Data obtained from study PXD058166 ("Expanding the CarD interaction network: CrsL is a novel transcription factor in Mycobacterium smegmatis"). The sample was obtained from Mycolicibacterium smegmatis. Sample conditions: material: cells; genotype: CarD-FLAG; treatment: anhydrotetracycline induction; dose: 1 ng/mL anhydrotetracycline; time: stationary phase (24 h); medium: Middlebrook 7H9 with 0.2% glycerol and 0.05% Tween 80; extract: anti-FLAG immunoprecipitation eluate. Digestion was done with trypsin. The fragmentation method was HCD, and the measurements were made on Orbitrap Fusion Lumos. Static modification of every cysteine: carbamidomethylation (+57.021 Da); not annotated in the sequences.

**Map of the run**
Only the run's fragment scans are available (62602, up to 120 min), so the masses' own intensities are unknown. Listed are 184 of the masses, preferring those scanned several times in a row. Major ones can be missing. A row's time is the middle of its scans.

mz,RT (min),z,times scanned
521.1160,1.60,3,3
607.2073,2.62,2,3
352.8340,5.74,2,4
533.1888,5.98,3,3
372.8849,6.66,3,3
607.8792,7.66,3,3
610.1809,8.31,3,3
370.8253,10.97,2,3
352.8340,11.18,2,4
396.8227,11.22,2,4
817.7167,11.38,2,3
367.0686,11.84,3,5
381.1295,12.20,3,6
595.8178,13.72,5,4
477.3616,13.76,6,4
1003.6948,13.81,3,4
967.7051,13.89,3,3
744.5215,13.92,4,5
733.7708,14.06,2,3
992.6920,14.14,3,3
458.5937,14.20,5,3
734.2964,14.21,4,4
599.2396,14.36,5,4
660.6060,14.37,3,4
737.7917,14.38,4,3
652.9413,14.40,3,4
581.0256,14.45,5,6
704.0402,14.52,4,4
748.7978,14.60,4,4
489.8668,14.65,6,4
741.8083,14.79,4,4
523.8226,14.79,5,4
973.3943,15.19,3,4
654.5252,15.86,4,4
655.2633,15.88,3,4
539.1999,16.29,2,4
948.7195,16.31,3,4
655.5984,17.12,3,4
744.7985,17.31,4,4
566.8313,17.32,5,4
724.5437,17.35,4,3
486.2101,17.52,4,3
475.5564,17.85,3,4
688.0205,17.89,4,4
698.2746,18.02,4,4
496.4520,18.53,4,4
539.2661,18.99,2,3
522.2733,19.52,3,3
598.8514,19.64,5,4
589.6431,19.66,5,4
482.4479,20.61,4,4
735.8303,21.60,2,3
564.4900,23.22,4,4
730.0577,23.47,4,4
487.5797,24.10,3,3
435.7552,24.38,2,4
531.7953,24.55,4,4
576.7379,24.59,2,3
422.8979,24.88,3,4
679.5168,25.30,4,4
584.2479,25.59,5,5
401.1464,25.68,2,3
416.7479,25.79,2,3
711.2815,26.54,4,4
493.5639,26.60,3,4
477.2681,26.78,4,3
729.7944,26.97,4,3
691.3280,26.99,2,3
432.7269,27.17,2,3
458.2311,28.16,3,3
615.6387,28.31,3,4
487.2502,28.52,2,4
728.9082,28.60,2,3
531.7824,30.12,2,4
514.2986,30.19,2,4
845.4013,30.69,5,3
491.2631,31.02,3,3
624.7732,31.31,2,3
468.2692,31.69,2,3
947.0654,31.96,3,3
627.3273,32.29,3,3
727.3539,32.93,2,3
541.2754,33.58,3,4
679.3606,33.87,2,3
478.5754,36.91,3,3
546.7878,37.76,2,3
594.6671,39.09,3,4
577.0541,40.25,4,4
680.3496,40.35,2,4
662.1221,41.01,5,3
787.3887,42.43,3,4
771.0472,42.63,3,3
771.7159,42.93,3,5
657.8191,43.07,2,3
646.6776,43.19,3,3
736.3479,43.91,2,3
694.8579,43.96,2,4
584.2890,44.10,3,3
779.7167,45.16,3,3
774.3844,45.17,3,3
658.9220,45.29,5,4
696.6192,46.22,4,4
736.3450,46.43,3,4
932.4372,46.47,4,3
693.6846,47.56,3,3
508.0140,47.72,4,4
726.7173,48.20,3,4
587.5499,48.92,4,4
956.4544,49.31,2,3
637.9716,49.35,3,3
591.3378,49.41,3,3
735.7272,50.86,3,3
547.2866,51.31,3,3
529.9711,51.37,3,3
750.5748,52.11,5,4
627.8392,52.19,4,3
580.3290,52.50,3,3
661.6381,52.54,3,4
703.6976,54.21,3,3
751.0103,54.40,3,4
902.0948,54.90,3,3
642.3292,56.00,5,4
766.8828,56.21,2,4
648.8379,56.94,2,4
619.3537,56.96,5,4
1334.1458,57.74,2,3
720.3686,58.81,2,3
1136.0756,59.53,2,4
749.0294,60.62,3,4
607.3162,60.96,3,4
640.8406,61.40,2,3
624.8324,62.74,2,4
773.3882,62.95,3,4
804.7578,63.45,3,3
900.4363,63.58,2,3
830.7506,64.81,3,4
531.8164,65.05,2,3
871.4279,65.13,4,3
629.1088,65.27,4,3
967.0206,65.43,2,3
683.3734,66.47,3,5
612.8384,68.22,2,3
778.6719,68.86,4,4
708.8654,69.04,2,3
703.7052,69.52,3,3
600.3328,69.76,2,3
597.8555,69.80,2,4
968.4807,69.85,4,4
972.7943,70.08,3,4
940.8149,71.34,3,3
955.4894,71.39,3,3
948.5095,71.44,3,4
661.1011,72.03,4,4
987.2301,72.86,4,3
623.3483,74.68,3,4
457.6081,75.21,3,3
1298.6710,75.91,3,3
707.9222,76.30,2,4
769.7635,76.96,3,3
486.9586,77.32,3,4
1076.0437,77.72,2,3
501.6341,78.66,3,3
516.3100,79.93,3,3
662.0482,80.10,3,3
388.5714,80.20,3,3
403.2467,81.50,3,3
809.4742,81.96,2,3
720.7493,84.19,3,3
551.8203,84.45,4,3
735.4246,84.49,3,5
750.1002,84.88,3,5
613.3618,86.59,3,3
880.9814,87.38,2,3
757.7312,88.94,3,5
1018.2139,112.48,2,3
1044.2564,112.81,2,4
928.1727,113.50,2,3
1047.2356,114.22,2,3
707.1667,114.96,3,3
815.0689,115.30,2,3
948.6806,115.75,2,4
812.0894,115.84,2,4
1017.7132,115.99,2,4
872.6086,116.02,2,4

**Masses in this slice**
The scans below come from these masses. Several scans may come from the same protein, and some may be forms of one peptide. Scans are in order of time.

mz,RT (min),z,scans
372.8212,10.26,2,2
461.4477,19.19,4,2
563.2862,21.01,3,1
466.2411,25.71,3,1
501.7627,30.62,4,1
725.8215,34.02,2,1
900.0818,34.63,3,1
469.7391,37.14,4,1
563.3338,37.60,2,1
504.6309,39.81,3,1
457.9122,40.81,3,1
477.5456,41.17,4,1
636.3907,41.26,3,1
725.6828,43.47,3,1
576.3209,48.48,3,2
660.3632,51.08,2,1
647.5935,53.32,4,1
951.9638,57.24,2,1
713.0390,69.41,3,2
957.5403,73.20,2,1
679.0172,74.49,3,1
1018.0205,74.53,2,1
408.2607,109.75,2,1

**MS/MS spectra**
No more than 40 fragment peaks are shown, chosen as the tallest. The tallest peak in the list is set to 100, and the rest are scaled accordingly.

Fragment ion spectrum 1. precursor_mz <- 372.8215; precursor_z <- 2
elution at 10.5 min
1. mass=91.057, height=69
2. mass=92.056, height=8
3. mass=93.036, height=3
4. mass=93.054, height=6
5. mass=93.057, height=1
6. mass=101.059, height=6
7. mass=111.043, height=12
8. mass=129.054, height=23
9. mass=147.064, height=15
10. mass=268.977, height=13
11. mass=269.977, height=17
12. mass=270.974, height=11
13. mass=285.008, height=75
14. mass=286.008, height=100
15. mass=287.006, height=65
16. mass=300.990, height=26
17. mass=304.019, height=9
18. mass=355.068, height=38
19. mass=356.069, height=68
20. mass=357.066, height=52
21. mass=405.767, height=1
Best hit: none found

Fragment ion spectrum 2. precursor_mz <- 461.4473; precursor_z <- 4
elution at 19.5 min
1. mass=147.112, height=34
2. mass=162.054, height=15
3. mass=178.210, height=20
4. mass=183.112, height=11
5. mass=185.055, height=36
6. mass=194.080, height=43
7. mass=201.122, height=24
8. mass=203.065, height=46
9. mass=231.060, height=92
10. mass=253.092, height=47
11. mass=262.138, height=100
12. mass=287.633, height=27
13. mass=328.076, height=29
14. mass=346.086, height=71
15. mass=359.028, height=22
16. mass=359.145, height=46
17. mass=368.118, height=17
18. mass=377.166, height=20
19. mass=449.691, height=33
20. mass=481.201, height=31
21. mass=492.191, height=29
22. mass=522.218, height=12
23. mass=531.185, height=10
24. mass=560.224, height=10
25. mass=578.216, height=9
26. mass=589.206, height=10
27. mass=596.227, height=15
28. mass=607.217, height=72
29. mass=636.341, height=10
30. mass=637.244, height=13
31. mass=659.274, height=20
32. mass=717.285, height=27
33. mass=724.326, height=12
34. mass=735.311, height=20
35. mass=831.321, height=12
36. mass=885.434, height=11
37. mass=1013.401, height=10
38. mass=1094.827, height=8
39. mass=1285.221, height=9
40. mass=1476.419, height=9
Best hit: not identified

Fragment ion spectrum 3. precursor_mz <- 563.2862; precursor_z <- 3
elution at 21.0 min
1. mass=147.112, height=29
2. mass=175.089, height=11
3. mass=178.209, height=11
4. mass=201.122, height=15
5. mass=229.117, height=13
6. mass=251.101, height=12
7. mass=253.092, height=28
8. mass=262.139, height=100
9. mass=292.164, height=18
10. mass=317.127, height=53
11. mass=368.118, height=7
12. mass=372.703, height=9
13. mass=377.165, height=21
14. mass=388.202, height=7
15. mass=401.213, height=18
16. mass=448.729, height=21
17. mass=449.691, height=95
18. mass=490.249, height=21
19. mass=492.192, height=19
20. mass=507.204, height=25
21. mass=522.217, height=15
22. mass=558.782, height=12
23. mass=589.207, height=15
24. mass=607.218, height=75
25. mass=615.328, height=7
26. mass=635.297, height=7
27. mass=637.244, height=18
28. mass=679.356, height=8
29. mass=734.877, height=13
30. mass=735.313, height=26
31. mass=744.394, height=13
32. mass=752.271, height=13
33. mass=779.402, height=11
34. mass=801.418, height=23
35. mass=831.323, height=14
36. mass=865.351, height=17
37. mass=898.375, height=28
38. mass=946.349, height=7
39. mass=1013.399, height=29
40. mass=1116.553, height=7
Best hit: MAQQIDSLGPENTKR (confidence 90%)
Annotation:
1. mass=147.112, height=29 <?>
2. mass=175.089, height=11 <a2>
3. mass=178.209, height=11 <?>
4. mass=201.122, height=15 <?>
5. mass=229.117, height=13 <?>
6. mass=251.101, height=12 <?>
7. mass=253.092, height=28 <?>
8. mass=262.139, height=100 <?>
9. mass=292.164, height=18 <?>
10. mass=317.127, height=53 <?>
11. mass=368.118, height=7 <?>
12. mass=372.703, height=9 <y6++>
13. mass=377.165, height=21 <?>
14. mass=388.202, height=7 <?>
15. mass=401.213, height=18 <y7++>
16. mass=448.729, height=21 <?>
17. mass=449.691, height=95 <?>
18. mass=490.249, height=21 <?>
19. mass=492.192, height=19 <?>
20. mass=507.204, height=25 <?>
21. mass=522.217, height=15 <?>
22. mass=558.782, height=12 <y10++>
23. mass=589.207, height=15 <?>
24. mass=607.218, height=75 <?>
25. mass=615.328, height=7 <y11++>
26. mass=635.297, height=7 <?>
27. mass=637.244, height=18 <?>
28. mass=679.356, height=8 <y12++>
29. mass=734.877, height=13 <y13-NH3++>
30. mass=735.313, height=26 <?>
31. mass=744.394, height=13 <y6>
32. mass=752.271, height=13 <?>
33. mass=779.402, height=11 <?>
34. mass=801.418, height=23 <y7>
35. mass=831.323, height=14 <?>
36. mass=865.351, height=17 <?>
37. mass=898.375, height=28 <?>
38. mass=946.349, height=7 <?>
39. mass=1013.399, height=29 <?>
40. mass=1116.553, height=7 <y10>

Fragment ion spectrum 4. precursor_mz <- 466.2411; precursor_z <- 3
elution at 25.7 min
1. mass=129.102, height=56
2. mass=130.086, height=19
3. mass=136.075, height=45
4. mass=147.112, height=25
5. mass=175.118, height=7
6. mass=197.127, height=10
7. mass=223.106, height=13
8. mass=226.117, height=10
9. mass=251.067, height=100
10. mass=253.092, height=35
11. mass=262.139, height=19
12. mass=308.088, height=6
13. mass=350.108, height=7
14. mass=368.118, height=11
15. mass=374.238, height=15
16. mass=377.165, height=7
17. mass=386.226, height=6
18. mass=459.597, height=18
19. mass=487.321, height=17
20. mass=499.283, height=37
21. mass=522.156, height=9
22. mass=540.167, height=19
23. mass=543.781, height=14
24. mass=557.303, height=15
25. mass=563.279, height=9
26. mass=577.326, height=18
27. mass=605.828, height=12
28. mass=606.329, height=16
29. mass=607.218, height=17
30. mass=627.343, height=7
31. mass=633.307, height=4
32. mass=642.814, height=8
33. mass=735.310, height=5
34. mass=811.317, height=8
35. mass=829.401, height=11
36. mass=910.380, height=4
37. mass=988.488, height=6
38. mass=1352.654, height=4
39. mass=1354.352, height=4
Best hit: LTGHDGDDVLGAVK (confidence 90%)
Annotation:
1. mass=129.102, height=56 <y1-H2O>
2. mass=130.086, height=19 <y1-NH3>
3. mass=136.075, height=45 <?>
4. mass=147.112, height=25 <y1>
5. mass=175.118, height=7 <?>
6. mass=197.127, height=10 <b2-H2O>
7. mass=223.106, height=13 <?>
8. mass=226.117, height=10 <?>
9. mass=251.067, height=100 <?>
10. mass=253.092, height=35 <?>
11. mass=262.139, height=19 <?>
12. mass=308.088, height=6 <?>
13. mass=350.108, height=7 <?>
14. mass=368.118, height=11 <?>
15. mass=374.238, height=15 <y4>
16. mass=377.165, height=7 <?>
17. mass=386.226, height=6 <?>
18. mass=459.597, height=18 <?>
19. mass=487.321, height=17 <y5>
20. mass=499.283, height=37 <?>
21. mass=522.156, height=9 <?>
22. mass=540.167, height=19 <?>
23. mass=543.781, height=14 <?>
24. mass=557.303, height=15 <?>
25. mass=563.279, height=9 <y11++>
26. mass=577.326, height=18 <?>
27. mass=605.828, height=12 <?>
28. mass=606.329, height=16 <?>
29. mass=607.218, height=17 <?>
30. mass=627.343, height=7 <?>
31. mass=633.307, height=4 <y13-H2O++>
32. mass=642.814, height=8 <?>
33. mass=735.310, height=5 <?>
34. mass=811.317, height=8 <b8>
35. mass=829.401, height=11 <?>
36. mass=910.380, height=4 <b9>
37. mass=988.488, height=6 <y10>
38. mass=1352.654, height=4 <?>
39. mass=1354.352, height=4 <?>

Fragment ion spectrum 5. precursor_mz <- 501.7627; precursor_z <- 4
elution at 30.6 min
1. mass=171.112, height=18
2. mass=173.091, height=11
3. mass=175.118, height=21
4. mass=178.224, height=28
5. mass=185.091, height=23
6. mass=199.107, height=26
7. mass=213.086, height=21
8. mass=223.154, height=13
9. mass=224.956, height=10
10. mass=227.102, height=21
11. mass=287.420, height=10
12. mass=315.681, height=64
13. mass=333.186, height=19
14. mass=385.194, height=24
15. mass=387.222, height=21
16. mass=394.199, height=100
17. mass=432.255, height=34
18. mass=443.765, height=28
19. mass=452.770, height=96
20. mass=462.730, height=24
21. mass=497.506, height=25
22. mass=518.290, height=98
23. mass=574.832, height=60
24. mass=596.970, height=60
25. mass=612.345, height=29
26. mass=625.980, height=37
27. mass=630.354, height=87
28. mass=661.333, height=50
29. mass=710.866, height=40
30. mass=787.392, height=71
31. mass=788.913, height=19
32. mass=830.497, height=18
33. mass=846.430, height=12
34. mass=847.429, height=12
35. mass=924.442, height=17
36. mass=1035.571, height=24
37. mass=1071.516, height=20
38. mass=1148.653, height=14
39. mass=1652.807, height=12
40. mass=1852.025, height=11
Best hit: KSPDGVVHLFHPDTGERI (confidence 98%)
Annotation:
1. mass=171.112, height=18 <?>
2. mass=173.091, height=11 <?>
3. mass=175.118, height=21 <?>
4. mass=178.224, height=28 <?>
5. mass=185.091, height=23 <int SP>
6. mass=199.107, height=26 <b2-NH3>
7. mass=213.086, height=21 <int PD>
8. mass=223.154, height=13 <?>
9. mass=224.956, height=10 <?>
10. mass=227.102, height=21 <?>
11. mass=287.420, height=10 <?>
12. mass=315.681, height=64 <?>
13. mass=333.186, height=19 <b7-H2O++>
14. mass=385.194, height=24 <y7-H2O++>
15. mass=387.222, height=21 <?>
16. mass=394.199, height=100 <y7++>
17. mass=432.255, height=34 <?>
18. mass=443.765, height=28 <?>
19. mass=452.770, height=96 <?>
20. mass=462.730, height=24 <y8++>
21. mass=497.506, height=25 <parent-NH3++++>
22. mass=518.290, height=98 <?>
23. mass=574.832, height=60 <?>
24. mass=596.970, height=60 <y16+++>
25. mass=612.345, height=29 <?>
26. mass=625.980, height=37 <y17+++>
27. mass=630.354, height=87 <?>
28. mass=661.333, height=50 <y11++>
29. mass=710.866, height=40 <y12++>
30. mass=787.392, height=71 <y7>
31. mass=788.913, height=19 <y14++>
32. mass=830.497, height=18 <?>
33. mass=846.430, height=12 <y15++>
34. mass=847.429, height=12 <?>
35. mass=924.442, height=17 <y8>
36. mass=1035.571, height=24 <?>
37. mass=1071.516, height=20 <y9>
38. mass=1148.653, height=14 <?>
39. mass=1652.807, height=12 <?>
40. mass=1852.025, height=11 <?>
Likely co-fragmented peptide: VVRHPTTLMLPEPTVASR, charge 4, m/z 501.78; its peaks: y1 at 175.12, y4 at 432.26, y6 at 630.35, b9 at 1035.57, b10 at 1148.65

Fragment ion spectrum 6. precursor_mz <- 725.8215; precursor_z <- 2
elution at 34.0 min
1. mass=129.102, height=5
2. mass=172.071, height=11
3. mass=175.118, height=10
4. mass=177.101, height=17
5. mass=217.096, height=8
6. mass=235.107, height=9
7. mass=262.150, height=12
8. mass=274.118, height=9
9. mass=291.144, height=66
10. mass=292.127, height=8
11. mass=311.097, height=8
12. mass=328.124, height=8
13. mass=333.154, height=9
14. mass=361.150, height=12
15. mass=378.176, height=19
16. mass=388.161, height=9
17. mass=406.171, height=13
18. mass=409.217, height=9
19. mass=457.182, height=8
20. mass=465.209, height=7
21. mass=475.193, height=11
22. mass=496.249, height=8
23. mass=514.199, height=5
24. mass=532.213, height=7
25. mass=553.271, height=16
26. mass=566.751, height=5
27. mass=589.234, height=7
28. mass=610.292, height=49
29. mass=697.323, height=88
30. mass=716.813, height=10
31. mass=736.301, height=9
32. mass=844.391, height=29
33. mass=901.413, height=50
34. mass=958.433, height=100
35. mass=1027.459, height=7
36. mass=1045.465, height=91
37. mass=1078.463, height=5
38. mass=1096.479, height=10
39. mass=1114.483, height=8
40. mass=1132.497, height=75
Best hit: no peptide assigned

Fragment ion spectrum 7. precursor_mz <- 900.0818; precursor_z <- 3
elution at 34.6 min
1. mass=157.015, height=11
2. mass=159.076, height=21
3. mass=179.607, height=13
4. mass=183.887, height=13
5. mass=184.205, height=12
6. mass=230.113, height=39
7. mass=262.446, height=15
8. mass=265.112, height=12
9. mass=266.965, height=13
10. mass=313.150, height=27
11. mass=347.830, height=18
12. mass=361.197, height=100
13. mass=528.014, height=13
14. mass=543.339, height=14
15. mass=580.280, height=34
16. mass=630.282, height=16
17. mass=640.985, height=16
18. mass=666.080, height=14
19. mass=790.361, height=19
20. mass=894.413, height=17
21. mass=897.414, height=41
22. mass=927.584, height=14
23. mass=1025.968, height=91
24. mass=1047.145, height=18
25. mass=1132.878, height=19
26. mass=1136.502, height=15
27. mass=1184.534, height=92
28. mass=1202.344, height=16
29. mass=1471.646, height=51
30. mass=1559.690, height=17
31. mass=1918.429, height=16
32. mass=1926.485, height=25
Best hit: TGATPGYPGGRPDPYQQTSQYDWR (confidence 90%)
Annotation:
1. mass=157.015, height=11 <?>
2. mass=159.076, height=21 <b2>
3. mass=179.607, height=13 <?>
4. mass=183.887, height=13 <?>
5. mass=184.205, height=12 <?>
6. mass=230.113, height=39 <b3>
7. mass=262.446, height=15 <?>
8. mass=265.112, height=12 <?>
9. mass=266.965, height=13 <?>
10. mass=313.150, height=27 <b4-H2O>
11. mass=347.830, height=18 <?>
12. mass=361.197, height=100 <y2>
13. mass=528.014, height=13 <?>
14. mass=543.339, height=14 <?>
15. mass=580.280, height=34 <int PGGRPD>
16. mass=630.282, height=16 <b7-H2O>
17. mass=640.985, height=16 <?>
18. mass=666.080, height=14 <?>
19. mass=790.361, height=19 <?>
20. mass=894.413, height=17 <?>
21. mass=897.414, height=41 <?>
22. mass=927.584, height=14 <?>
23. mass=1025.968, height=91 <y17++>
24. mass=1047.145, height=18 <?>
25. mass=1132.878, height=19 <?>
26. mass=1136.502, height=15 <?>
27. mass=1184.534, height=92 <y20++>
28. mass=1202.344, height=16 <?>
29. mass=1471.646, height=51 <y11>
30. mass=1559.690, height=17 <?>
31. mass=1918.429, height=16 <?>
32. mass=1926.485, height=25 <?>

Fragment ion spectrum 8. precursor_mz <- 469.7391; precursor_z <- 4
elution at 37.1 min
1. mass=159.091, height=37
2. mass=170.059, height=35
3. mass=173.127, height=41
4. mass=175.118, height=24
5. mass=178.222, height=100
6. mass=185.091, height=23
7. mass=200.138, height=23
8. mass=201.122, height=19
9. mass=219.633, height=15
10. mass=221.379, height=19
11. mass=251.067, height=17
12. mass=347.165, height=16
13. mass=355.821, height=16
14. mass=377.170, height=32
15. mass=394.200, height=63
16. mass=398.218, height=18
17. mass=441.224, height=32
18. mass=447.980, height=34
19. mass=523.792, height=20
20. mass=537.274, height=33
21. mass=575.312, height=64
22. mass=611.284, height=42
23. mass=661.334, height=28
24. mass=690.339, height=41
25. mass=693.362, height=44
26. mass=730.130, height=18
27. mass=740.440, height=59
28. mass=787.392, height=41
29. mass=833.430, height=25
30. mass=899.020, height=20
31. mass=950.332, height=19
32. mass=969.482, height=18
Compared with scan 5, this peptide measures about 128.09 Da lighter. Recurring here: that scan's y7, y7++ and y11++.
Best hit: SPDGVVHLFHPDTGERI (confidence 90%)
Annotation:
1. mass=159.091, height=37 <?>
2. mass=170.059, height=35 <?>
3. mass=173.127, height=41 <?>
4. mass=175.118, height=24 <?>
5. mass=178.222, height=100 <?>
6. mass=185.091, height=23 <b2>
7. mass=200.138, height=23 <?>
8. mass=201.122, height=19 <?>
9. mass=219.633, height=15 <?>
10. mass=221.379, height=19 <?>
11. mass=251.067, height=17 <?>
12. mass=347.165, height=16 <?>
13. mass=355.821, height=16 <?>
14. mass=377.170, height=32 <?>
15. mass=394.200, height=63 <y7++>
16. mass=398.218, height=18 <int HLF>
17. mass=441.224, height=32 <y11+++>
18. mass=447.980, height=34 <y16++++>
19. mass=523.792, height=20 <?>
20. mass=537.274, height=33 <?>
21. mass=575.312, height=64 <y5>
22. mass=611.284, height=42 <?>
23. mass=661.334, height=28 <y11++>
24. mass=690.339, height=41 <y6>
25. mass=693.362, height=44 <?>
26. mass=730.130, height=18 <?>
27. mass=740.440, height=59 <?>
28. mass=787.392, height=41 <y7>
29. mass=833.430, height=25 <?>
30. mass=899.020, height=20 <?>
31. mass=950.332, height=19 <?>
32. mass=969.482, height=18 <?>

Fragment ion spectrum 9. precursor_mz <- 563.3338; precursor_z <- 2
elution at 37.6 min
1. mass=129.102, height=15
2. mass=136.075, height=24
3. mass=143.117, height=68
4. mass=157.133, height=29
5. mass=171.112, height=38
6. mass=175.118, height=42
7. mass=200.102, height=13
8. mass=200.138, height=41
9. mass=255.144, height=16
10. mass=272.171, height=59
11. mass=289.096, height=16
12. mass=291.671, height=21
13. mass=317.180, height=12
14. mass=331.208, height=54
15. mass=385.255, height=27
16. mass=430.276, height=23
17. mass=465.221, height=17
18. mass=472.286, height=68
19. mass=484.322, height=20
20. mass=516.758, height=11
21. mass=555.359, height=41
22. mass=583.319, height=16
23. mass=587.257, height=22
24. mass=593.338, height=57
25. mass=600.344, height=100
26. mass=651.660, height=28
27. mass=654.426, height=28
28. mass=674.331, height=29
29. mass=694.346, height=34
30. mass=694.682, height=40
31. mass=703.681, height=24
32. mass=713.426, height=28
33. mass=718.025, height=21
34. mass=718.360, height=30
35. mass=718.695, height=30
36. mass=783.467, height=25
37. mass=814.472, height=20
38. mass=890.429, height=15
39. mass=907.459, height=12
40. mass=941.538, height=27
Best hit: ALSAEVAVIPR (confidence 99%)
Annotation:
1. mass=129.102, height=15 <?>
2. mass=136.075, height=24 <?>
3. mass=143.117, height=68 <?>
4. mass=157.133, height=29 <a2>
5. mass=171.112, height=38 <?>
6. mass=175.118, height=42 <y1>
7. mass=200.102, height=13 <?>
8. mass=200.138, height=41 <?>
9. mass=255.144, height=16 <y2-NH3>
10. mass=272.171, height=59 <y2>
11. mass=289.096, height=16 <?>
12. mass=291.671, height=21 <?>
13. mass=317.180, height=12 <?>
14. mass=331.208, height=54 <?>
15. mass=385.255, height=27 <y3>
16. mass=430.276, height=23 <?>
17. mass=465.221, height=17 <?>
18. mass=472.286, height=68 <?>
19. mass=484.322, height=20 <y4>
20. mass=516.758, height=11 <?>
21. mass=555.359, height=41 <y5>
22. mass=583.319, height=16 <?>
23. mass=587.257, height=22 <?>
24. mass=593.338, height=57 <?>
25. mass=600.344, height=100 <?>
26. mass=651.660, height=28 <?>
27. mass=654.426, height=28 <y6>
28. mass=674.331, height=29 <?>
29. mass=694.346, height=34 <?>
30. mass=694.682, height=40 <?>
31. mass=703.681, height=24 <?>
32. mass=713.426, height=28 <?>
33. mass=718.025, height=21 <?>
34. mass=718.360, height=30 <?>
35. mass=718.695, height=30 <?>
36. mass=783.467, height=25 <y7>
37. mass=814.472, height=20 <?>
38. mass=890.429, height=15 <?>
39. mass=907.459, height=12 <?>
40. mass=941.538, height=27 <y9>
Likely co-fragmented peptide: NICQACETLQSIPR, charge 3, m/z 563.94; its peaks: y4 at 472.29, b5 at 587.26, y5 at 600.34, y6 at 713.43, y7 at 814.47

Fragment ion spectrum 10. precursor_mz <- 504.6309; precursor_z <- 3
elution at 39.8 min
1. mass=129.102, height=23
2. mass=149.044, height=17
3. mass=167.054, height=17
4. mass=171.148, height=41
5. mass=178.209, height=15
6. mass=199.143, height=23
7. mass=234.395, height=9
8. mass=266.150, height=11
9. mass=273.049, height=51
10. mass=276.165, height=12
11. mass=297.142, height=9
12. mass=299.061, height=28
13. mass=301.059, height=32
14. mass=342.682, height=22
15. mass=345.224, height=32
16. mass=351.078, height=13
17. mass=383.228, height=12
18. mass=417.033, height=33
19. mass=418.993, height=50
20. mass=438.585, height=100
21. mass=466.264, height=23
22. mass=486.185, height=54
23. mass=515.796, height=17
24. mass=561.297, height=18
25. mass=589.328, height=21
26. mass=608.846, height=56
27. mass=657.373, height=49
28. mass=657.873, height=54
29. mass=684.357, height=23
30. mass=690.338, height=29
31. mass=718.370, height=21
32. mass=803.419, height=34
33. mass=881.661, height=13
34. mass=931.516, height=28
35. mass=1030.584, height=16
Best hit: VVPSVVKLETDLGR (confidence 99%)
Annotation:
1. mass=129.102, height=23 <?>
2. mass=149.044, height=17 <?>
3. mass=167.054, height=17 <?>
4. mass=171.148, height=41 <a2>
5. mass=178.209, height=15 <?>
6. mass=199.143, height=23 <b2>
7. mass=234.395, height=9 <?>
8. mass=266.150, height=11 <?>
9. mass=273.049, height=51 <?>
10. mass=276.165, height=12 <?>
11. mass=297.142, height=9 <?>
12. mass=299.061, height=28 <?>
13. mass=301.059, height=32 <?>
14. mass=342.682, height=22 <?>
15. mass=345.224, height=32 <y3>
16. mass=351.078, height=13 <?>
17. mass=383.228, height=12 <b4>
18. mass=417.033, height=33 <?>
19. mass=418.993, height=50 <?>
20. mass=438.585, height=100 <y12+++>
21. mass=466.264, height=23 <y8++>
22. mass=486.185, height=54 <?>
23. mass=515.796, height=17 <y9++>
24. mass=561.297, height=18 <y5>
25. mass=589.328, height=21 <?>
26. mass=608.846, height=56 <y11++>
27. mass=657.373, height=49 <y12++>
28. mass=657.873, height=54 <y12++ isotope>
29. mass=684.357, height=23 <?>
30. mass=690.338, height=29 <y6>
31. mass=718.370, height=21 <?>
32. mass=803.419, height=34 <y7>
33. mass=881.661, height=13 <?>
34. mass=931.516, height=28 <y8>
35. mass=1030.584, height=16 <y9>

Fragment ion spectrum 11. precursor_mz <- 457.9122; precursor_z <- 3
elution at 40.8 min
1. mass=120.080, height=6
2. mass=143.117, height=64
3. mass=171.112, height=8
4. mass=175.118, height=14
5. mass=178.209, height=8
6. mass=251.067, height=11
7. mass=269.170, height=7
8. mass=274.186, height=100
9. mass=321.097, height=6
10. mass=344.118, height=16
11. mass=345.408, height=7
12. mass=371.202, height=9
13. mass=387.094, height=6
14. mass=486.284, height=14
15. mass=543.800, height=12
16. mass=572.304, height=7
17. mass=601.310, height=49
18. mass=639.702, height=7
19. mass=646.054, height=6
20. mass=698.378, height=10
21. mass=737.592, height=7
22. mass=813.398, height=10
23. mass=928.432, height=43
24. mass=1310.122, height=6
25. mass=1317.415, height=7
Best hit: GIDDVIDRVDVR (confidence 90%)
Annotation:
1. mass=120.080, height=6 <?>
2. mass=143.117, height=64 <a2>
3. mass=171.112, height=8 <b2>
4. mass=175.118, height=14 <y1>
5. mass=178.209, height=8 <?>
6. mass=251.067, height=11 <?>
7. mass=269.170, height=7 <?>
8. mass=274.186, height=100 <y2>
9. mass=321.097, height=6 <?>
10. mass=344.118, height=16 <?>
11. mass=345.408, height=7 <?>
12. mass=371.202, height=9 <y3-H2O>
13. mass=387.094, height=6 <?>
14. mass=486.284, height=14 <y8++>
15. mass=543.800, height=12 <y9++>
16. mass=572.304, height=7 <?>
17. mass=601.310, height=49 <y10++>
18. mass=639.702, height=7 <?>
19. mass=646.054, height=6 <?>
20. mass=698.378, height=10 <?>
21. mass=737.592, height=7 <?>
22. mass=813.398, height=10 <?>
23. mass=928.432, height=43 <?>
24. mass=1310.122, height=6 <?>
25. mass=1317.415, height=7 <?>

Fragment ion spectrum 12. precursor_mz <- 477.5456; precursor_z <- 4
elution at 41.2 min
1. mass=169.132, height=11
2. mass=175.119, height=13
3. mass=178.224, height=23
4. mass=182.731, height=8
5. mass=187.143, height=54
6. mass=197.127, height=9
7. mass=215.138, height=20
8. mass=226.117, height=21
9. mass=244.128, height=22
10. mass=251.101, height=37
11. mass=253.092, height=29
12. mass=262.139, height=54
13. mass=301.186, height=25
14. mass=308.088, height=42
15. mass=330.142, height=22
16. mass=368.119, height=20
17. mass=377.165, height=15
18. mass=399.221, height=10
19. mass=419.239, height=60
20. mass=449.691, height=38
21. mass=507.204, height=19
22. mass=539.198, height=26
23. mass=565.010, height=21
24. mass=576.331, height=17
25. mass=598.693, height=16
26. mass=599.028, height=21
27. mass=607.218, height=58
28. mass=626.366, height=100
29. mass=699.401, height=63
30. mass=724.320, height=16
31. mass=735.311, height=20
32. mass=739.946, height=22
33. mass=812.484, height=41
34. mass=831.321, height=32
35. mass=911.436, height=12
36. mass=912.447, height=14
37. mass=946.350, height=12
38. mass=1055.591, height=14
Best hit: ITTIKVPVDKIGEVIGPK (confidence 90%)
Annotation:
1. mass=169.132, height=11 <?>
2. mass=175.119, height=13 <?>
3. mass=178.224, height=23 <?>
4. mass=182.731, height=8 <?>
5. mass=187.143, height=54 <a2>
6. mass=197.127, height=9 <b2-H2O>
7. mass=215.138, height=20 <b2>
8. mass=226.117, height=21 <?>
9. mass=244.128, height=22 <?>
10. mass=251.101, height=37 <?>
11. mass=253.092, height=29 <?>
12. mass=262.139, height=54 <?>
13. mass=301.186, height=25 <y3>
14. mass=308.088, height=42 <?>
15. mass=330.142, height=22 <?>
16. mass=368.119, height=20 <?>
17. mass=377.165, height=15 <?>
18. mass=399.221, height=10 <int IGEV>
19. mass=419.239, height=60 <?>
20. mass=449.691, height=38 <?>
21. mass=507.204, height=19 <?>
22. mass=539.198, height=26 <?>
23. mass=565.010, height=21 <y16+++>
24. mass=576.331, height=17 <?>
25. mass=598.693, height=16 <y17+++>
26. mass=599.028, height=21 <y17+++ isotope>
27. mass=607.218, height=58 <?>
28. mass=626.366, height=100 <y12++>
29. mass=699.401, height=63 <y7>
30. mass=724.320, height=16 <?>
31. mass=735.311, height=20 <?>
32. mass=739.946, height=22 <y14++>
33. mass=812.484, height=41 <y8>
34. mass=831.321, height=32 <?>
35. mass=911.436, height=12 <?>
36. mass=912.447, height=14 <?>
37. mass=946.350, height=12 <?>
38. mass=1055.591, height=14 <?>

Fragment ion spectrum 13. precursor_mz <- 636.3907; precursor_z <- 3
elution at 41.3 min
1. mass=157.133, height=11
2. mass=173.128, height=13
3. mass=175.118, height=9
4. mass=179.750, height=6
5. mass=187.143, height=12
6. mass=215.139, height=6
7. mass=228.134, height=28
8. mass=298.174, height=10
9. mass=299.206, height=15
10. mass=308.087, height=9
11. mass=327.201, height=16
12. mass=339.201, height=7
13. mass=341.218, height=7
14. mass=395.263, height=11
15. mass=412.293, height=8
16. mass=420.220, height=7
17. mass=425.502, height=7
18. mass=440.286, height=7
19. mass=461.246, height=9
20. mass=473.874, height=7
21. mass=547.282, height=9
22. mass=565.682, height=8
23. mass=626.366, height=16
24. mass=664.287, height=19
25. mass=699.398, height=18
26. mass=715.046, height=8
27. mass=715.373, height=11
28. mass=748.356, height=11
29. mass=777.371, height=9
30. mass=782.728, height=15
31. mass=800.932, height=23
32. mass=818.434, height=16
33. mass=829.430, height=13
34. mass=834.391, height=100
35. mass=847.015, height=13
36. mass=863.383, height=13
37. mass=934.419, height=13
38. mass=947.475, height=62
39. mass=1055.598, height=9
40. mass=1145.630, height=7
The same neutral mass as scan 12, in a different charge state and at about the same time. Shared peaks include scan 12's b2, y7 and y12++.
Best hit: ITTIKVPVDKIGEVIGPK (confidence 60%) or none of these (confidence 40%)
Annotation:
1. mass=157.133, height=11 <?>
2. mass=173.128, height=13 <?>
3. mass=175.118, height=9 <?>
4. mass=179.750, height=6 <?>
5. mass=187.143, height=12 <a2>
6. mass=215.139, height=6 <b2>
7. mass=228.134, height=28 <?>
8. mass=298.174, height=10 <b3-H2O>
9. mass=299.206, height=15 <?>
10. mass=308.087, height=9 <?>
11. mass=327.201, height=16 <?>
12. mass=339.201, height=7 <?>
13. mass=341.218, height=7 <?>
14. mass=395.263, height=11 <?>
15. mass=412.293, height=8 <?>
16. mass=420.220, height=7 <?>
17. mass=425.502, height=7 <?>
18. mass=440.286, height=7 <?>
19. mass=461.246, height=9 <?>
20. mass=473.874, height=7 <?>
21. mass=547.282, height=9 <?>
22. mass=565.682, height=8 <?>
23. mass=626.366, height=16 <y12++>
24. mass=664.287, height=19 <?>
25. mass=699.398, height=18 <y7>
26. mass=715.046, height=8 <?>
27. mass=715.373, height=11 <?>
28. mass=748.356, height=11 <?>
29. mass=777.371, height=9 <?>
30. mass=782.728, height=15 <?>
31. mass=800.932, height=23 <?>
32. mass=818.434, height=16 <?>
33. mass=829.430, height=13 <?>
34. mass=834.391, height=100 <?>
35. mass=847.015, height=13 <y16++>
36. mass=863.383, height=13 <?>
37. mass=934.419, height=13 <?>
38. mass=947.475, height=62 <?>
39. mass=1055.598, height=9 <y10>
40. mass=1145.630, height=7 <?>

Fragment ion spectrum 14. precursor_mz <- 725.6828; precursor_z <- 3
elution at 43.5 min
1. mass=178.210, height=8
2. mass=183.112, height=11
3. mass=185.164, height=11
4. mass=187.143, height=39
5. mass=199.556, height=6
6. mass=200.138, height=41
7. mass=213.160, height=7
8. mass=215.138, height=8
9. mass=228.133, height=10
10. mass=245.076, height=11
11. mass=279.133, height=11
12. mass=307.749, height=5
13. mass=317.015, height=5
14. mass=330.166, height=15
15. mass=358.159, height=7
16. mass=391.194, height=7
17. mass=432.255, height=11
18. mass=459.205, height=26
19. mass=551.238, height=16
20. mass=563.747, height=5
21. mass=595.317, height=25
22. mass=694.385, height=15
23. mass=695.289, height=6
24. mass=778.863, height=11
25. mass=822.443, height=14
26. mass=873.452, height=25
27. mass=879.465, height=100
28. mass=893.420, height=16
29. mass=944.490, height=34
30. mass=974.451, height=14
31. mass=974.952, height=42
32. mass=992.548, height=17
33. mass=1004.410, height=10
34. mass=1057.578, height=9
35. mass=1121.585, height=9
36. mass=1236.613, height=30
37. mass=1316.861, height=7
Best hit: NLYDLDCSHIAPANVYGPR (confidence 90%)
Annotation:
1. mass=178.210, height=8 <?>
2. mass=183.112, height=11 <?>
3. mass=185.164, height=11 <?>
4. mass=187.143, height=39 <?>
5. mass=199.556, height=6 <?>
6. mass=200.138, height=41 <a2>
7. mass=213.160, height=7 <?>
8. mass=215.138, height=8 <?>
9. mass=228.133, height=10 <b2>
10. mass=245.076, height=11 <?>
11. mass=279.133, height=11 <?>
12. mass=307.749, height=5 <?>
13. mass=317.015, height=5 <?>
14. mass=330.166, height=15 <?>
15. mass=358.159, height=7 <?>
16. mass=391.194, height=7 <b3>
17. mass=432.255, height=11 <?>
18. mass=459.205, height=26 <?>
19. mass=551.238, height=16 <?>
20. mass=563.747, height=5 <?>
21. mass=595.317, height=25 <?>
22. mass=694.385, height=15 <?>
23. mass=695.289, height=6 <?>
24. mass=778.863, height=11 <y14++>
25. mass=822.443, height=14 <?>
26. mass=873.452, height=25 <y8>
27. mass=879.465, height=100 <?>
28. mass=893.420, height=16 <?>
29. mass=944.490, height=34 <y9>
30. mass=974.451, height=14 <y17++>
31. mass=974.952, height=42 <?>
32. mass=992.548, height=17 <?>
33. mass=1004.410, height=10 <?>
34. mass=1057.578, height=9 <y10>
35. mass=1121.585, height=9 <?>
36. mass=1236.613, height=30 <?>
37. mass=1316.861, height=7 <?>

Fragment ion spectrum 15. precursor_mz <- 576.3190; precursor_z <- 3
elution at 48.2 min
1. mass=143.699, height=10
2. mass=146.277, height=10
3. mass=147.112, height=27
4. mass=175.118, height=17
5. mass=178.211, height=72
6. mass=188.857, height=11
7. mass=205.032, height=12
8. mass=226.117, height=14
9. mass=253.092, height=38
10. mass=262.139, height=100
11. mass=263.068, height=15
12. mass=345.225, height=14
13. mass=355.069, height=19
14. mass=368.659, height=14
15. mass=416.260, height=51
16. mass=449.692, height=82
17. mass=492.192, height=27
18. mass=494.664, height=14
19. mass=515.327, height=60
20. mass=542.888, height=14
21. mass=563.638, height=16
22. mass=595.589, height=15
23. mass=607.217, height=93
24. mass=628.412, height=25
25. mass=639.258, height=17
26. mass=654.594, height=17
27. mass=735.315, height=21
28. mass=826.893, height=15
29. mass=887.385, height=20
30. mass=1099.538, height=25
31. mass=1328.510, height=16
Best hit: VDDRVIGSADALVAAVR (confidence 90%)
Annotation:
1. mass=143.699, height=10 <?>
2. mass=146.277, height=10 <?>
3. mass=147.112, height=27 <?>
4. mass=175.118, height=17 <y1>
5. mass=178.211, height=72 <?>
6. mass=188.857, height=11 <?>
7. mass=205.032, height=12 <?>
8. mass=226.117, height=14 <?>
9. mass=253.092, height=38 <?>
10. mass=262.139, height=100 <?>
11. mass=263.068, height=15 <?>
12. mass=345.225, height=14 <y3>
13. mass=355.069, height=19 <?>
14. mass=368.659, height=14 <?>
15. mass=416.260, height=51 <y4>
16. mass=449.692, height=82 <?>
17. mass=492.192, height=27 <?>
18. mass=494.664, height=14 <?>
19. mass=515.327, height=60 <y5>
20. mass=542.888, height=14 <?>
21. mass=563.638, height=16 <?>
22. mass=595.589, height=15 <?>
23. mass=607.217, height=93 <?>
24. mass=628.412, height=25 <y6>
25. mass=639.258, height=17 <?>
26. mass=654.594, height=17 <?>
27. mass=735.315, height=21 <?>
28. mass=826.893, height=15 <?>
29. mass=887.385, height=20 <?>
30. mass=1099.538, height=25 <b11>
31. mass=1328.510, height=16 <?>

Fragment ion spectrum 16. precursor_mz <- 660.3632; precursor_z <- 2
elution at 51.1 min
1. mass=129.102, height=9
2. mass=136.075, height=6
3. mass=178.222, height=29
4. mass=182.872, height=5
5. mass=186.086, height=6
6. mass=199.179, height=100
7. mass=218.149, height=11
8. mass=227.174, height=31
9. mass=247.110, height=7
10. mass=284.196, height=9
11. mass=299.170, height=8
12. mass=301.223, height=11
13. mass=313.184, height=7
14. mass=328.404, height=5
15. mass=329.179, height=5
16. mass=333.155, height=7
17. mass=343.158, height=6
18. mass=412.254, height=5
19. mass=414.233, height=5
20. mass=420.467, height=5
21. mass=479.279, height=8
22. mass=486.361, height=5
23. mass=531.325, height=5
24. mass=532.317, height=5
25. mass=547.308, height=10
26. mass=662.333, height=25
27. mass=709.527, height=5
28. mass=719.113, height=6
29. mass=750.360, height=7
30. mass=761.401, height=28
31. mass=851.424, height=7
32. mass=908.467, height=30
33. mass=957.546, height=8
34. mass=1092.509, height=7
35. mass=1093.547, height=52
Best hit: LLGQFVDSLEAK (confidence 99%)
Annotation:
1. mass=129.102, height=9 <y1-H2O>
2. mass=136.075, height=6 <?>
3. mass=178.222, height=29 <?>
4. mass=182.872, height=5 <?>
5. mass=186.086, height=6 <int GQ>
6. mass=199.179, height=100 <a2>
7. mass=218.149, height=11 <y2>
8. mass=227.174, height=31 <b2>
9. mass=247.110, height=7 <?>
10. mass=284.196, height=9 <b3>
11. mass=299.170, height=8 <int LGQ>
12. mass=301.223, height=11 <?>
13. mass=313.184, height=7 <?>
14. mass=328.404, height=5 <?>
15. mass=329.179, height=5 <y3-H2O>
16. mass=333.155, height=7 <int GQF>
17. mass=343.158, height=6 <?>
18. mass=412.254, height=5 <b4>
19. mass=414.233, height=5 <?>
20. mass=420.467, height=5 <?>
21. mass=479.279, height=8 <?>
22. mass=486.361, height=5 <?>
23. mass=531.325, height=5 <?>
24. mass=532.317, height=5 <?>
25. mass=547.308, height=10 <y5>
26. mass=662.333, height=25 <y6>
27. mass=709.527, height=5 <?>
28. mass=719.113, height=6 <?>
29. mass=750.360, height=7 <?>
30. mass=761.401, height=28 <y7>
31. mass=851.424, height=7 <?>
32. mass=908.467, height=30 <y8>
33. mass=957.546, height=8 <?>
34. mass=1092.509, height=7 <?>
35. mass=1093.547, height=52 <y10>

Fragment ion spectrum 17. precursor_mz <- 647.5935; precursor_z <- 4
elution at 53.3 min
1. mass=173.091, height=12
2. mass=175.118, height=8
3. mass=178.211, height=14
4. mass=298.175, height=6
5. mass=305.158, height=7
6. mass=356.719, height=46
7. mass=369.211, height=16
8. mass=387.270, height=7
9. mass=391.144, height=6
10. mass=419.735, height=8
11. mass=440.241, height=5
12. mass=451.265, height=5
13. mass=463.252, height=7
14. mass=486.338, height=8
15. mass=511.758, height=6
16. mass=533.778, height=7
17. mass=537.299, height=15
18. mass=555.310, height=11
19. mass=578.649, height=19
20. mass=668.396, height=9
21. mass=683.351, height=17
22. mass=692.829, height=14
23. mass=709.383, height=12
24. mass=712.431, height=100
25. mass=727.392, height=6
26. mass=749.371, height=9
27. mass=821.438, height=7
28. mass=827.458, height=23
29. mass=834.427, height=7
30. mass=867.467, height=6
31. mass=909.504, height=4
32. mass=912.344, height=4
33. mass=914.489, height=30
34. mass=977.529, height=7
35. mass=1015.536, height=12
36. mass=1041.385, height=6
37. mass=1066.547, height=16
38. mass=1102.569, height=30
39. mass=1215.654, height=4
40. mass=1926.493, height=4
Best hit: AHGSALFERGETQILGVTTLDMIK (confidence 60%) or none of these (confidence 40%)
Annotation:
1. mass=173.091, height=12 <?>
2. mass=175.118, height=8 <?>
3. mass=178.211, height=14 <?>
4. mass=298.175, height=6 <?>
5. mass=305.158, height=7 <?>
6. mass=356.719, height=46 <?>
7. mass=369.211, height=16 <?>
8. mass=387.270, height=7 <?>
9. mass=391.144, height=6 <?>
10. mass=419.735, height=8 <?>
11. mass=440.241, height=5 <?>
12. mass=451.265, height=5 <?>
13. mass=463.252, height=7 <?>
14. mass=486.338, height=8 <?>
15. mass=511.758, height=6 <?>
16. mass=533.778, height=7 <?>
17. mass=537.299, height=15 <y10-NH3++>
18. mass=555.310, height=11 <?>
19. mass=578.649, height=19 <?>
20. mass=668.396, height=9 <?>
21. mass=683.351, height=17 <?>
22. mass=692.829, height=14 <b13++>
23. mass=709.383, height=12 <?>
24. mass=712.431, height=100 <?>
25. mass=727.392, height=6 <?>
26. mass=749.371, height=9 <b14++>
27. mass=821.438, height=7 <y7>
28. mass=827.458, height=23 <?>
29. mass=834.427, height=7 <b16++>
30. mass=867.467, height=6 <?>
31. mass=909.504, height=4 <?>
32. mass=912.344, height=4 <?>
33. mass=914.489, height=30 <?>
34. mass=977.529, height=7 <y9>
35. mass=1015.536, height=12 <?>
36. mass=1041.385, height=6 <?>
37. mass=1066.547, height=16 <?>
38. mass=1102.569, height=30 <?>
39. mass=1215.654, height=4 <?>
40. mass=1926.493, height=4 <?>
Likely co-fragmented peptide: TAPTVASVLSTSDPEVIVR, charge 3, m/z 648.02; its peaks: b2 at 173.09, y1 at 175.12, y3 at 387.27, y4 at 486.34, y6 at 712.43, b8 at 727.39, y7 at 827.46, y8 at 914.49, y9 at 1015.54, y10 at 1102.57, y11 at 1215.65

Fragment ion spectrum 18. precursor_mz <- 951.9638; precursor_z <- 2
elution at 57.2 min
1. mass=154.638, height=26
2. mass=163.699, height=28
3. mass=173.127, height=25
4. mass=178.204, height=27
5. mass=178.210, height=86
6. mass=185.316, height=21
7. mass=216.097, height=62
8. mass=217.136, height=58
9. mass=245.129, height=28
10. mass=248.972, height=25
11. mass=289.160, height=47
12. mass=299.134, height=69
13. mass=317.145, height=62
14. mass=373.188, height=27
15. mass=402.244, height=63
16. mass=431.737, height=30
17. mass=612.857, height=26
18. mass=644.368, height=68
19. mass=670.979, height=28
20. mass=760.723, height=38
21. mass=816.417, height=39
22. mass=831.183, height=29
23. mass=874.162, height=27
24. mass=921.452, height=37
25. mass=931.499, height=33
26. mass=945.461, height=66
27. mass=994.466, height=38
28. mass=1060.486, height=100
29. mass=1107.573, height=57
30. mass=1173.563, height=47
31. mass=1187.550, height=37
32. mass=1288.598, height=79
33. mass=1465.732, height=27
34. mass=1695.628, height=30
Best hit: MLAGLEDIDEGDIEIGGR (confidence 99%)
Annotation:
1. mass=154.638, height=26 <?>
2. mass=163.699, height=28 <?>
3. mass=173.127, height=25 <?>
4. mass=178.204, height=27 <?>
5. mass=178.210, height=86 <?>
6. mass=185.316, height=21 <?>
7. mass=216.097, height=62 <?>
8. mass=217.136, height=58 <a2>
9. mass=245.129, height=28 <b2>
10. mass=248.972, height=25 <?>
11. mass=289.160, height=47 <y3>
12. mass=299.134, height=69 <?>
13. mass=317.145, height=62 <?>
14. mass=373.188, height=27 <b4>
15. mass=402.244, height=63 <y4>
16. mass=431.737, height=30 <?>
17. mass=612.857, height=26 <?>
18. mass=644.368, height=68 <y6>
19. mass=670.979, height=28 <?>
20. mass=760.723, height=38 <?>
21. mass=816.417, height=39 <y8>
22. mass=831.183, height=29 <?>
23. mass=874.162, height=27 <?>
24. mass=921.452, height=37 <?>
25. mass=931.499, height=33 <?>
26. mass=945.461, height=66 <y9>
27. mass=994.466, height=38 <?>
28. mass=1060.486, height=100 <y10>
29. mass=1107.573, height=57 <?>
30. mass=1173.563, height=47 <y11>
31. mass=1187.550, height=37 <?>
32. mass=1288.598, height=79 <y12>
33. mass=1465.732, height=27 <?>
34. mass=1695.628, height=30 <?>

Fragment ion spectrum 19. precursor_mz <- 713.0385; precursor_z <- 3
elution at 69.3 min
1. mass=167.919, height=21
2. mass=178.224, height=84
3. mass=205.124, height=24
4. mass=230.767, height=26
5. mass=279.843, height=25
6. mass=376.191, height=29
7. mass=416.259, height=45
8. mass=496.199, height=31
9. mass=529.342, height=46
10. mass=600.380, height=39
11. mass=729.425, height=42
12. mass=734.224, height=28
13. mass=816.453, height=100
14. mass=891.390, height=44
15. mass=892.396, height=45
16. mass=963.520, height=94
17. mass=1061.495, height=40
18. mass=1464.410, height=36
Best hit: QDPHGEAGVVAIFSEALLAGR (confidence 90%)
Annotation:
1. mass=167.919, height=21 <?>
2. mass=178.224, height=84 <?>
3. mass=205.124, height=24 <?>
4. mass=230.767, height=26 <?>
5. mass=279.843, height=25 <?>
6. mass=376.191, height=29 <?>
7. mass=416.259, height=45 <y4>
8. mass=496.199, height=31 <?>
9. mass=529.342, height=46 <y5>
10. mass=600.380, height=39 <y6>
11. mass=729.425, height=42 <y7>
12. mass=734.224, height=28 <?>
13. mass=816.453, height=100 <y8>
14. mass=891.390, height=44 <b9>
15. mass=892.396, height=45 <b9 isotope>
16. mass=963.520, height=94 <y9>
17. mass=1061.495, height=40 <b11>
18. mass=1464.410, height=36 <?>

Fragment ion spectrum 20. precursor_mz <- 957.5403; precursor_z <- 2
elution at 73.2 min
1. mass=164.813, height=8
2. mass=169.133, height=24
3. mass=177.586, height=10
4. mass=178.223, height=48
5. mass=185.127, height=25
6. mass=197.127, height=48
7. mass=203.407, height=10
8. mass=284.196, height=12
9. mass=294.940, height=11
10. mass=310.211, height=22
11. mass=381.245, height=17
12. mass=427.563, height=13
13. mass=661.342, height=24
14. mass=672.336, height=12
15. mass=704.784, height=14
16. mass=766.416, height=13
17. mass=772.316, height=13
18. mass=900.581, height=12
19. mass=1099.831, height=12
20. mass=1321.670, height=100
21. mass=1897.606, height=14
Best hit: ALVPVLPSIEEFPYAIR (confidence 90%)
Annotation:
1. mass=164.813, height=8 <?>
2. mass=169.133, height=24 <int VP-CO>
3. mass=177.586, height=10 <?>
4. mass=178.223, height=48 <?>
5. mass=185.127, height=25 <b2>
6. mass=197.127, height=48 <int VP>
7. mass=203.407, height=10 <?>
8. mass=284.196, height=12 <b3>
9. mass=294.940, height=11 <?>
10. mass=310.211, height=22 <int LVP>
11. mass=381.245, height=17 <b4>
12. mass=427.563, height=13 <?>
13. mass=661.342, height=24 <y11++>
14. mass=672.336, height=12 <?>
15. mass=704.784, height=14 <?>
16. mass=766.416, height=13 <y6>
17. mass=772.316, height=13 <?>
18. mass=900.581, height=12 <?>
19. mass=1099.831, height=12 <?>
20. mass=1321.670, height=100 <y11>
21. mass=1897.606, height=14 <?>

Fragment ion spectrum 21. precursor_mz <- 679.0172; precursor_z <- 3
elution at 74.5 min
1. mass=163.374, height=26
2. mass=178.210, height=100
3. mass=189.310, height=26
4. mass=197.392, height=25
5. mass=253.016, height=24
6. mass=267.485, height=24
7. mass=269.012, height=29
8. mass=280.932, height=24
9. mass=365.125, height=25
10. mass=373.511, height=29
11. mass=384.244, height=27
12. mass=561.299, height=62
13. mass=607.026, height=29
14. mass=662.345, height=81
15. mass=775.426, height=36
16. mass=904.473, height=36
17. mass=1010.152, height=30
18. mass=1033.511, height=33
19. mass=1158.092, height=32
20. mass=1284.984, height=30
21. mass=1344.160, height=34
Best hit: STTLNMIAGLEEITSGELR (confidence 90%)
Annotation:
1. mass=163.374, height=26 <?>
2. mass=178.210, height=100 <?>
3. mass=189.310, height=26 <?>
4. mass=197.392, height=25 <?>
5. mass=253.016, height=24 <?>
6. mass=267.485, height=24 <?>
7. mass=269.012, height=29 <?>
8. mass=280.932, height=24 <?>
9. mass=365.125, height=25 <?>
10. mass=373.511, height=29 <?>
11. mass=384.244, height=27 <?>
12. mass=561.299, height=62 <y5>
13. mass=607.026, height=29 <?>
14. mass=662.345, height=81 <y6>
15. mass=775.426, height=36 <y7>
16. mass=904.473, height=36 <y8>
17. mass=1010.152, height=30 <?>
18. mass=1033.511, height=33 <y9>
19. mass=1158.092, height=32 <?>
20. mass=1284.984, height=30 <?>
21. mass=1344.160, height=34 <?>

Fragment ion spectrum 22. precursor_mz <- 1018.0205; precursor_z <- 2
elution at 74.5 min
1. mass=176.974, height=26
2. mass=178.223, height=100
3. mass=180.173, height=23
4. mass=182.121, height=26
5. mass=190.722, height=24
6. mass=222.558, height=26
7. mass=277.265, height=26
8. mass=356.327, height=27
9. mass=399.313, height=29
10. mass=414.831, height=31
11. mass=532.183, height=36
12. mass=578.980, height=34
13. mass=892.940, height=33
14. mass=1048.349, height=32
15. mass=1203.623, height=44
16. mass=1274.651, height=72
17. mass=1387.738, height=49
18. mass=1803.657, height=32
Best hit: STTLNMIAGLEEITSGELR (confidence 60%) or none of these (confidence 40%)
Annotation:
1. mass=176.974, height=26 <?>
2. mass=178.223, height=100 <?>
3. mass=180.173, height=23 <?>
4. mass=182.121, height=26 <?>
5. mass=190.722, height=24 <?>
6. mass=222.558, height=26 <?>
7. mass=277.265, height=26 <?>
8. mass=356.327, height=27 <?>
9. mass=399.313, height=29 <?>
10. mass=414.831, height=31 <?>
11. mass=532.183, height=36 <?>
12. mass=578.980, height=34 <?>
13. mass=892.940, height=33 <?>
14. mass=1048.349, height=32 <?>
15. mass=1203.623, height=44 <y11>
16. mass=1274.651, height=72 <y12>
17. mass=1387.738, height=49 <y13>
18. mass=1803.657, height=32 <?>

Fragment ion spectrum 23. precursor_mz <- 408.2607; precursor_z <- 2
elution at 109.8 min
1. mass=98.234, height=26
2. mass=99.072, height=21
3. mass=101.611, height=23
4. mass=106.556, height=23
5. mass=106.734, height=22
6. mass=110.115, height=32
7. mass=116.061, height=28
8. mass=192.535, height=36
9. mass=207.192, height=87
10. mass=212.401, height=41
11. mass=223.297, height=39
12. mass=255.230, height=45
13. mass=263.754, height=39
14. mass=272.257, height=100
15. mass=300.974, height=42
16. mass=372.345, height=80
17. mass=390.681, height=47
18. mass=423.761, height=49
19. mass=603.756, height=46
Best hit: unassigned

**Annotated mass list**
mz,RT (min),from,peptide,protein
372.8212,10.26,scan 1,no label,-
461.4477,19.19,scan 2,no label,-
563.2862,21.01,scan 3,MAQQIDSLGPENTKR,pnp
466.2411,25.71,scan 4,LTGHDGDDVLGAVK,Carbon monoxide dehydrogenase subunit G (CoxG) family protein (A0QQG7)
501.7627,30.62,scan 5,KSPDGVVHLFHPDTGERI,Trehalose import ATP-binding protein SugC (I7GEG9)
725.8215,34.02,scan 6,no label,-
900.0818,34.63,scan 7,TGATPGYPGGRPDPYQQTSQYDWR,"Peptidase S1 and S6, chymotrypsin/Hap (A0R3I6)"
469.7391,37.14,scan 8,SPDGVVHLFHPDTGERI,Trehalose import ATP-binding protein SugC (I7GEG9)
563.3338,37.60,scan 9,ALSAEVAVIPR,pnp
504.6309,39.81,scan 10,VVPSVVKLETDLGR,"Peptidase S1 and S6, chymotrypsin/Hap (A0R3I6)"
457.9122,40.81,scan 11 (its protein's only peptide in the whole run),GIDDVIDRVDVR,Dihydrokaempferol 4-reductase (A0R6I7) (rests on one peptide)
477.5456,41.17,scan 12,ITTIKVPVDKIGEVIGPK,pnp
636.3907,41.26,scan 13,ITTIKVPVDKIGEVIGPK (uncertain),"pnp, if the peptide is right"
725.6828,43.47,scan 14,NLYDLDCSHIAPANVYGPR,MSMEG_6142
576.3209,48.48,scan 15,VDDRVIGSADALVAAVR,"Peptidase S1 and S6, chymotrypsin/Hap (A0R3I6)"
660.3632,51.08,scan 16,LLGQFVDSLEAK,Carbon monoxide dehydrogenase subunit G (CoxG) family protein (A0QQG7)
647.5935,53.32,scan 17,AHGSALFERGETQILGVTTLDMIK (uncertain),"pnp, if the peptide is right"
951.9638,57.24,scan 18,MLAGLEDIDEGDIEIGGR,Trehalose import ATP-binding protein SugC (I7GEG9)
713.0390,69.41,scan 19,QDPHGEAGVVAIFSEALLAGR,MSMEG_6142
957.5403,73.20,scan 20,ALVPVLPSIEEFPYAIR,pnp
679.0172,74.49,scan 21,STTLNMIAGLEEITSGELR,sugC
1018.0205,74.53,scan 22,STTLNMIAGLEEITSGELR (uncertain),"sugC, if the peptide is right"
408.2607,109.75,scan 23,no label,-

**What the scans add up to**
- Scans 3, 9, 12 and 20: 4 peptides of Polyribonucleotide nucleotidyltransferase (pnp, A0QVQ5). These scans cover residues 358-368, 393-407, 442-458 and 594-611 of its 763 residues. Scans 13 and 17 may belong here too.
- Scans 4 and 16: 2 peptides of Carbon monoxide dehydrogenase subunit G (CoxG) family protein (MSMEG_0749, A0QQG7). These scans cover residues 35-48 and 133-144 of its 231 residues.
- Scans 5, 8 and 18: 3 peptides of Trehalose import ATP-binding protein SugC (MSMEI_5420, I7GEG9). These scans cover residues 50-67 and 344-361 of its 361 residues.
- Scans 7, 10 and 15: 3 peptides of Peptidase S1 and S6, chymotrypsin/Hap (MSMEG_5486, A0R3I6). These scans cover residues 15-38, 144-157 and 397-413 of its 444 residues.
- Scans 14 and 19: 2 peptides of UDP-glucose 4-epimerase (MSMEG_6142, A0R5C5). These scans cover residues 162-201 of its 313 residues.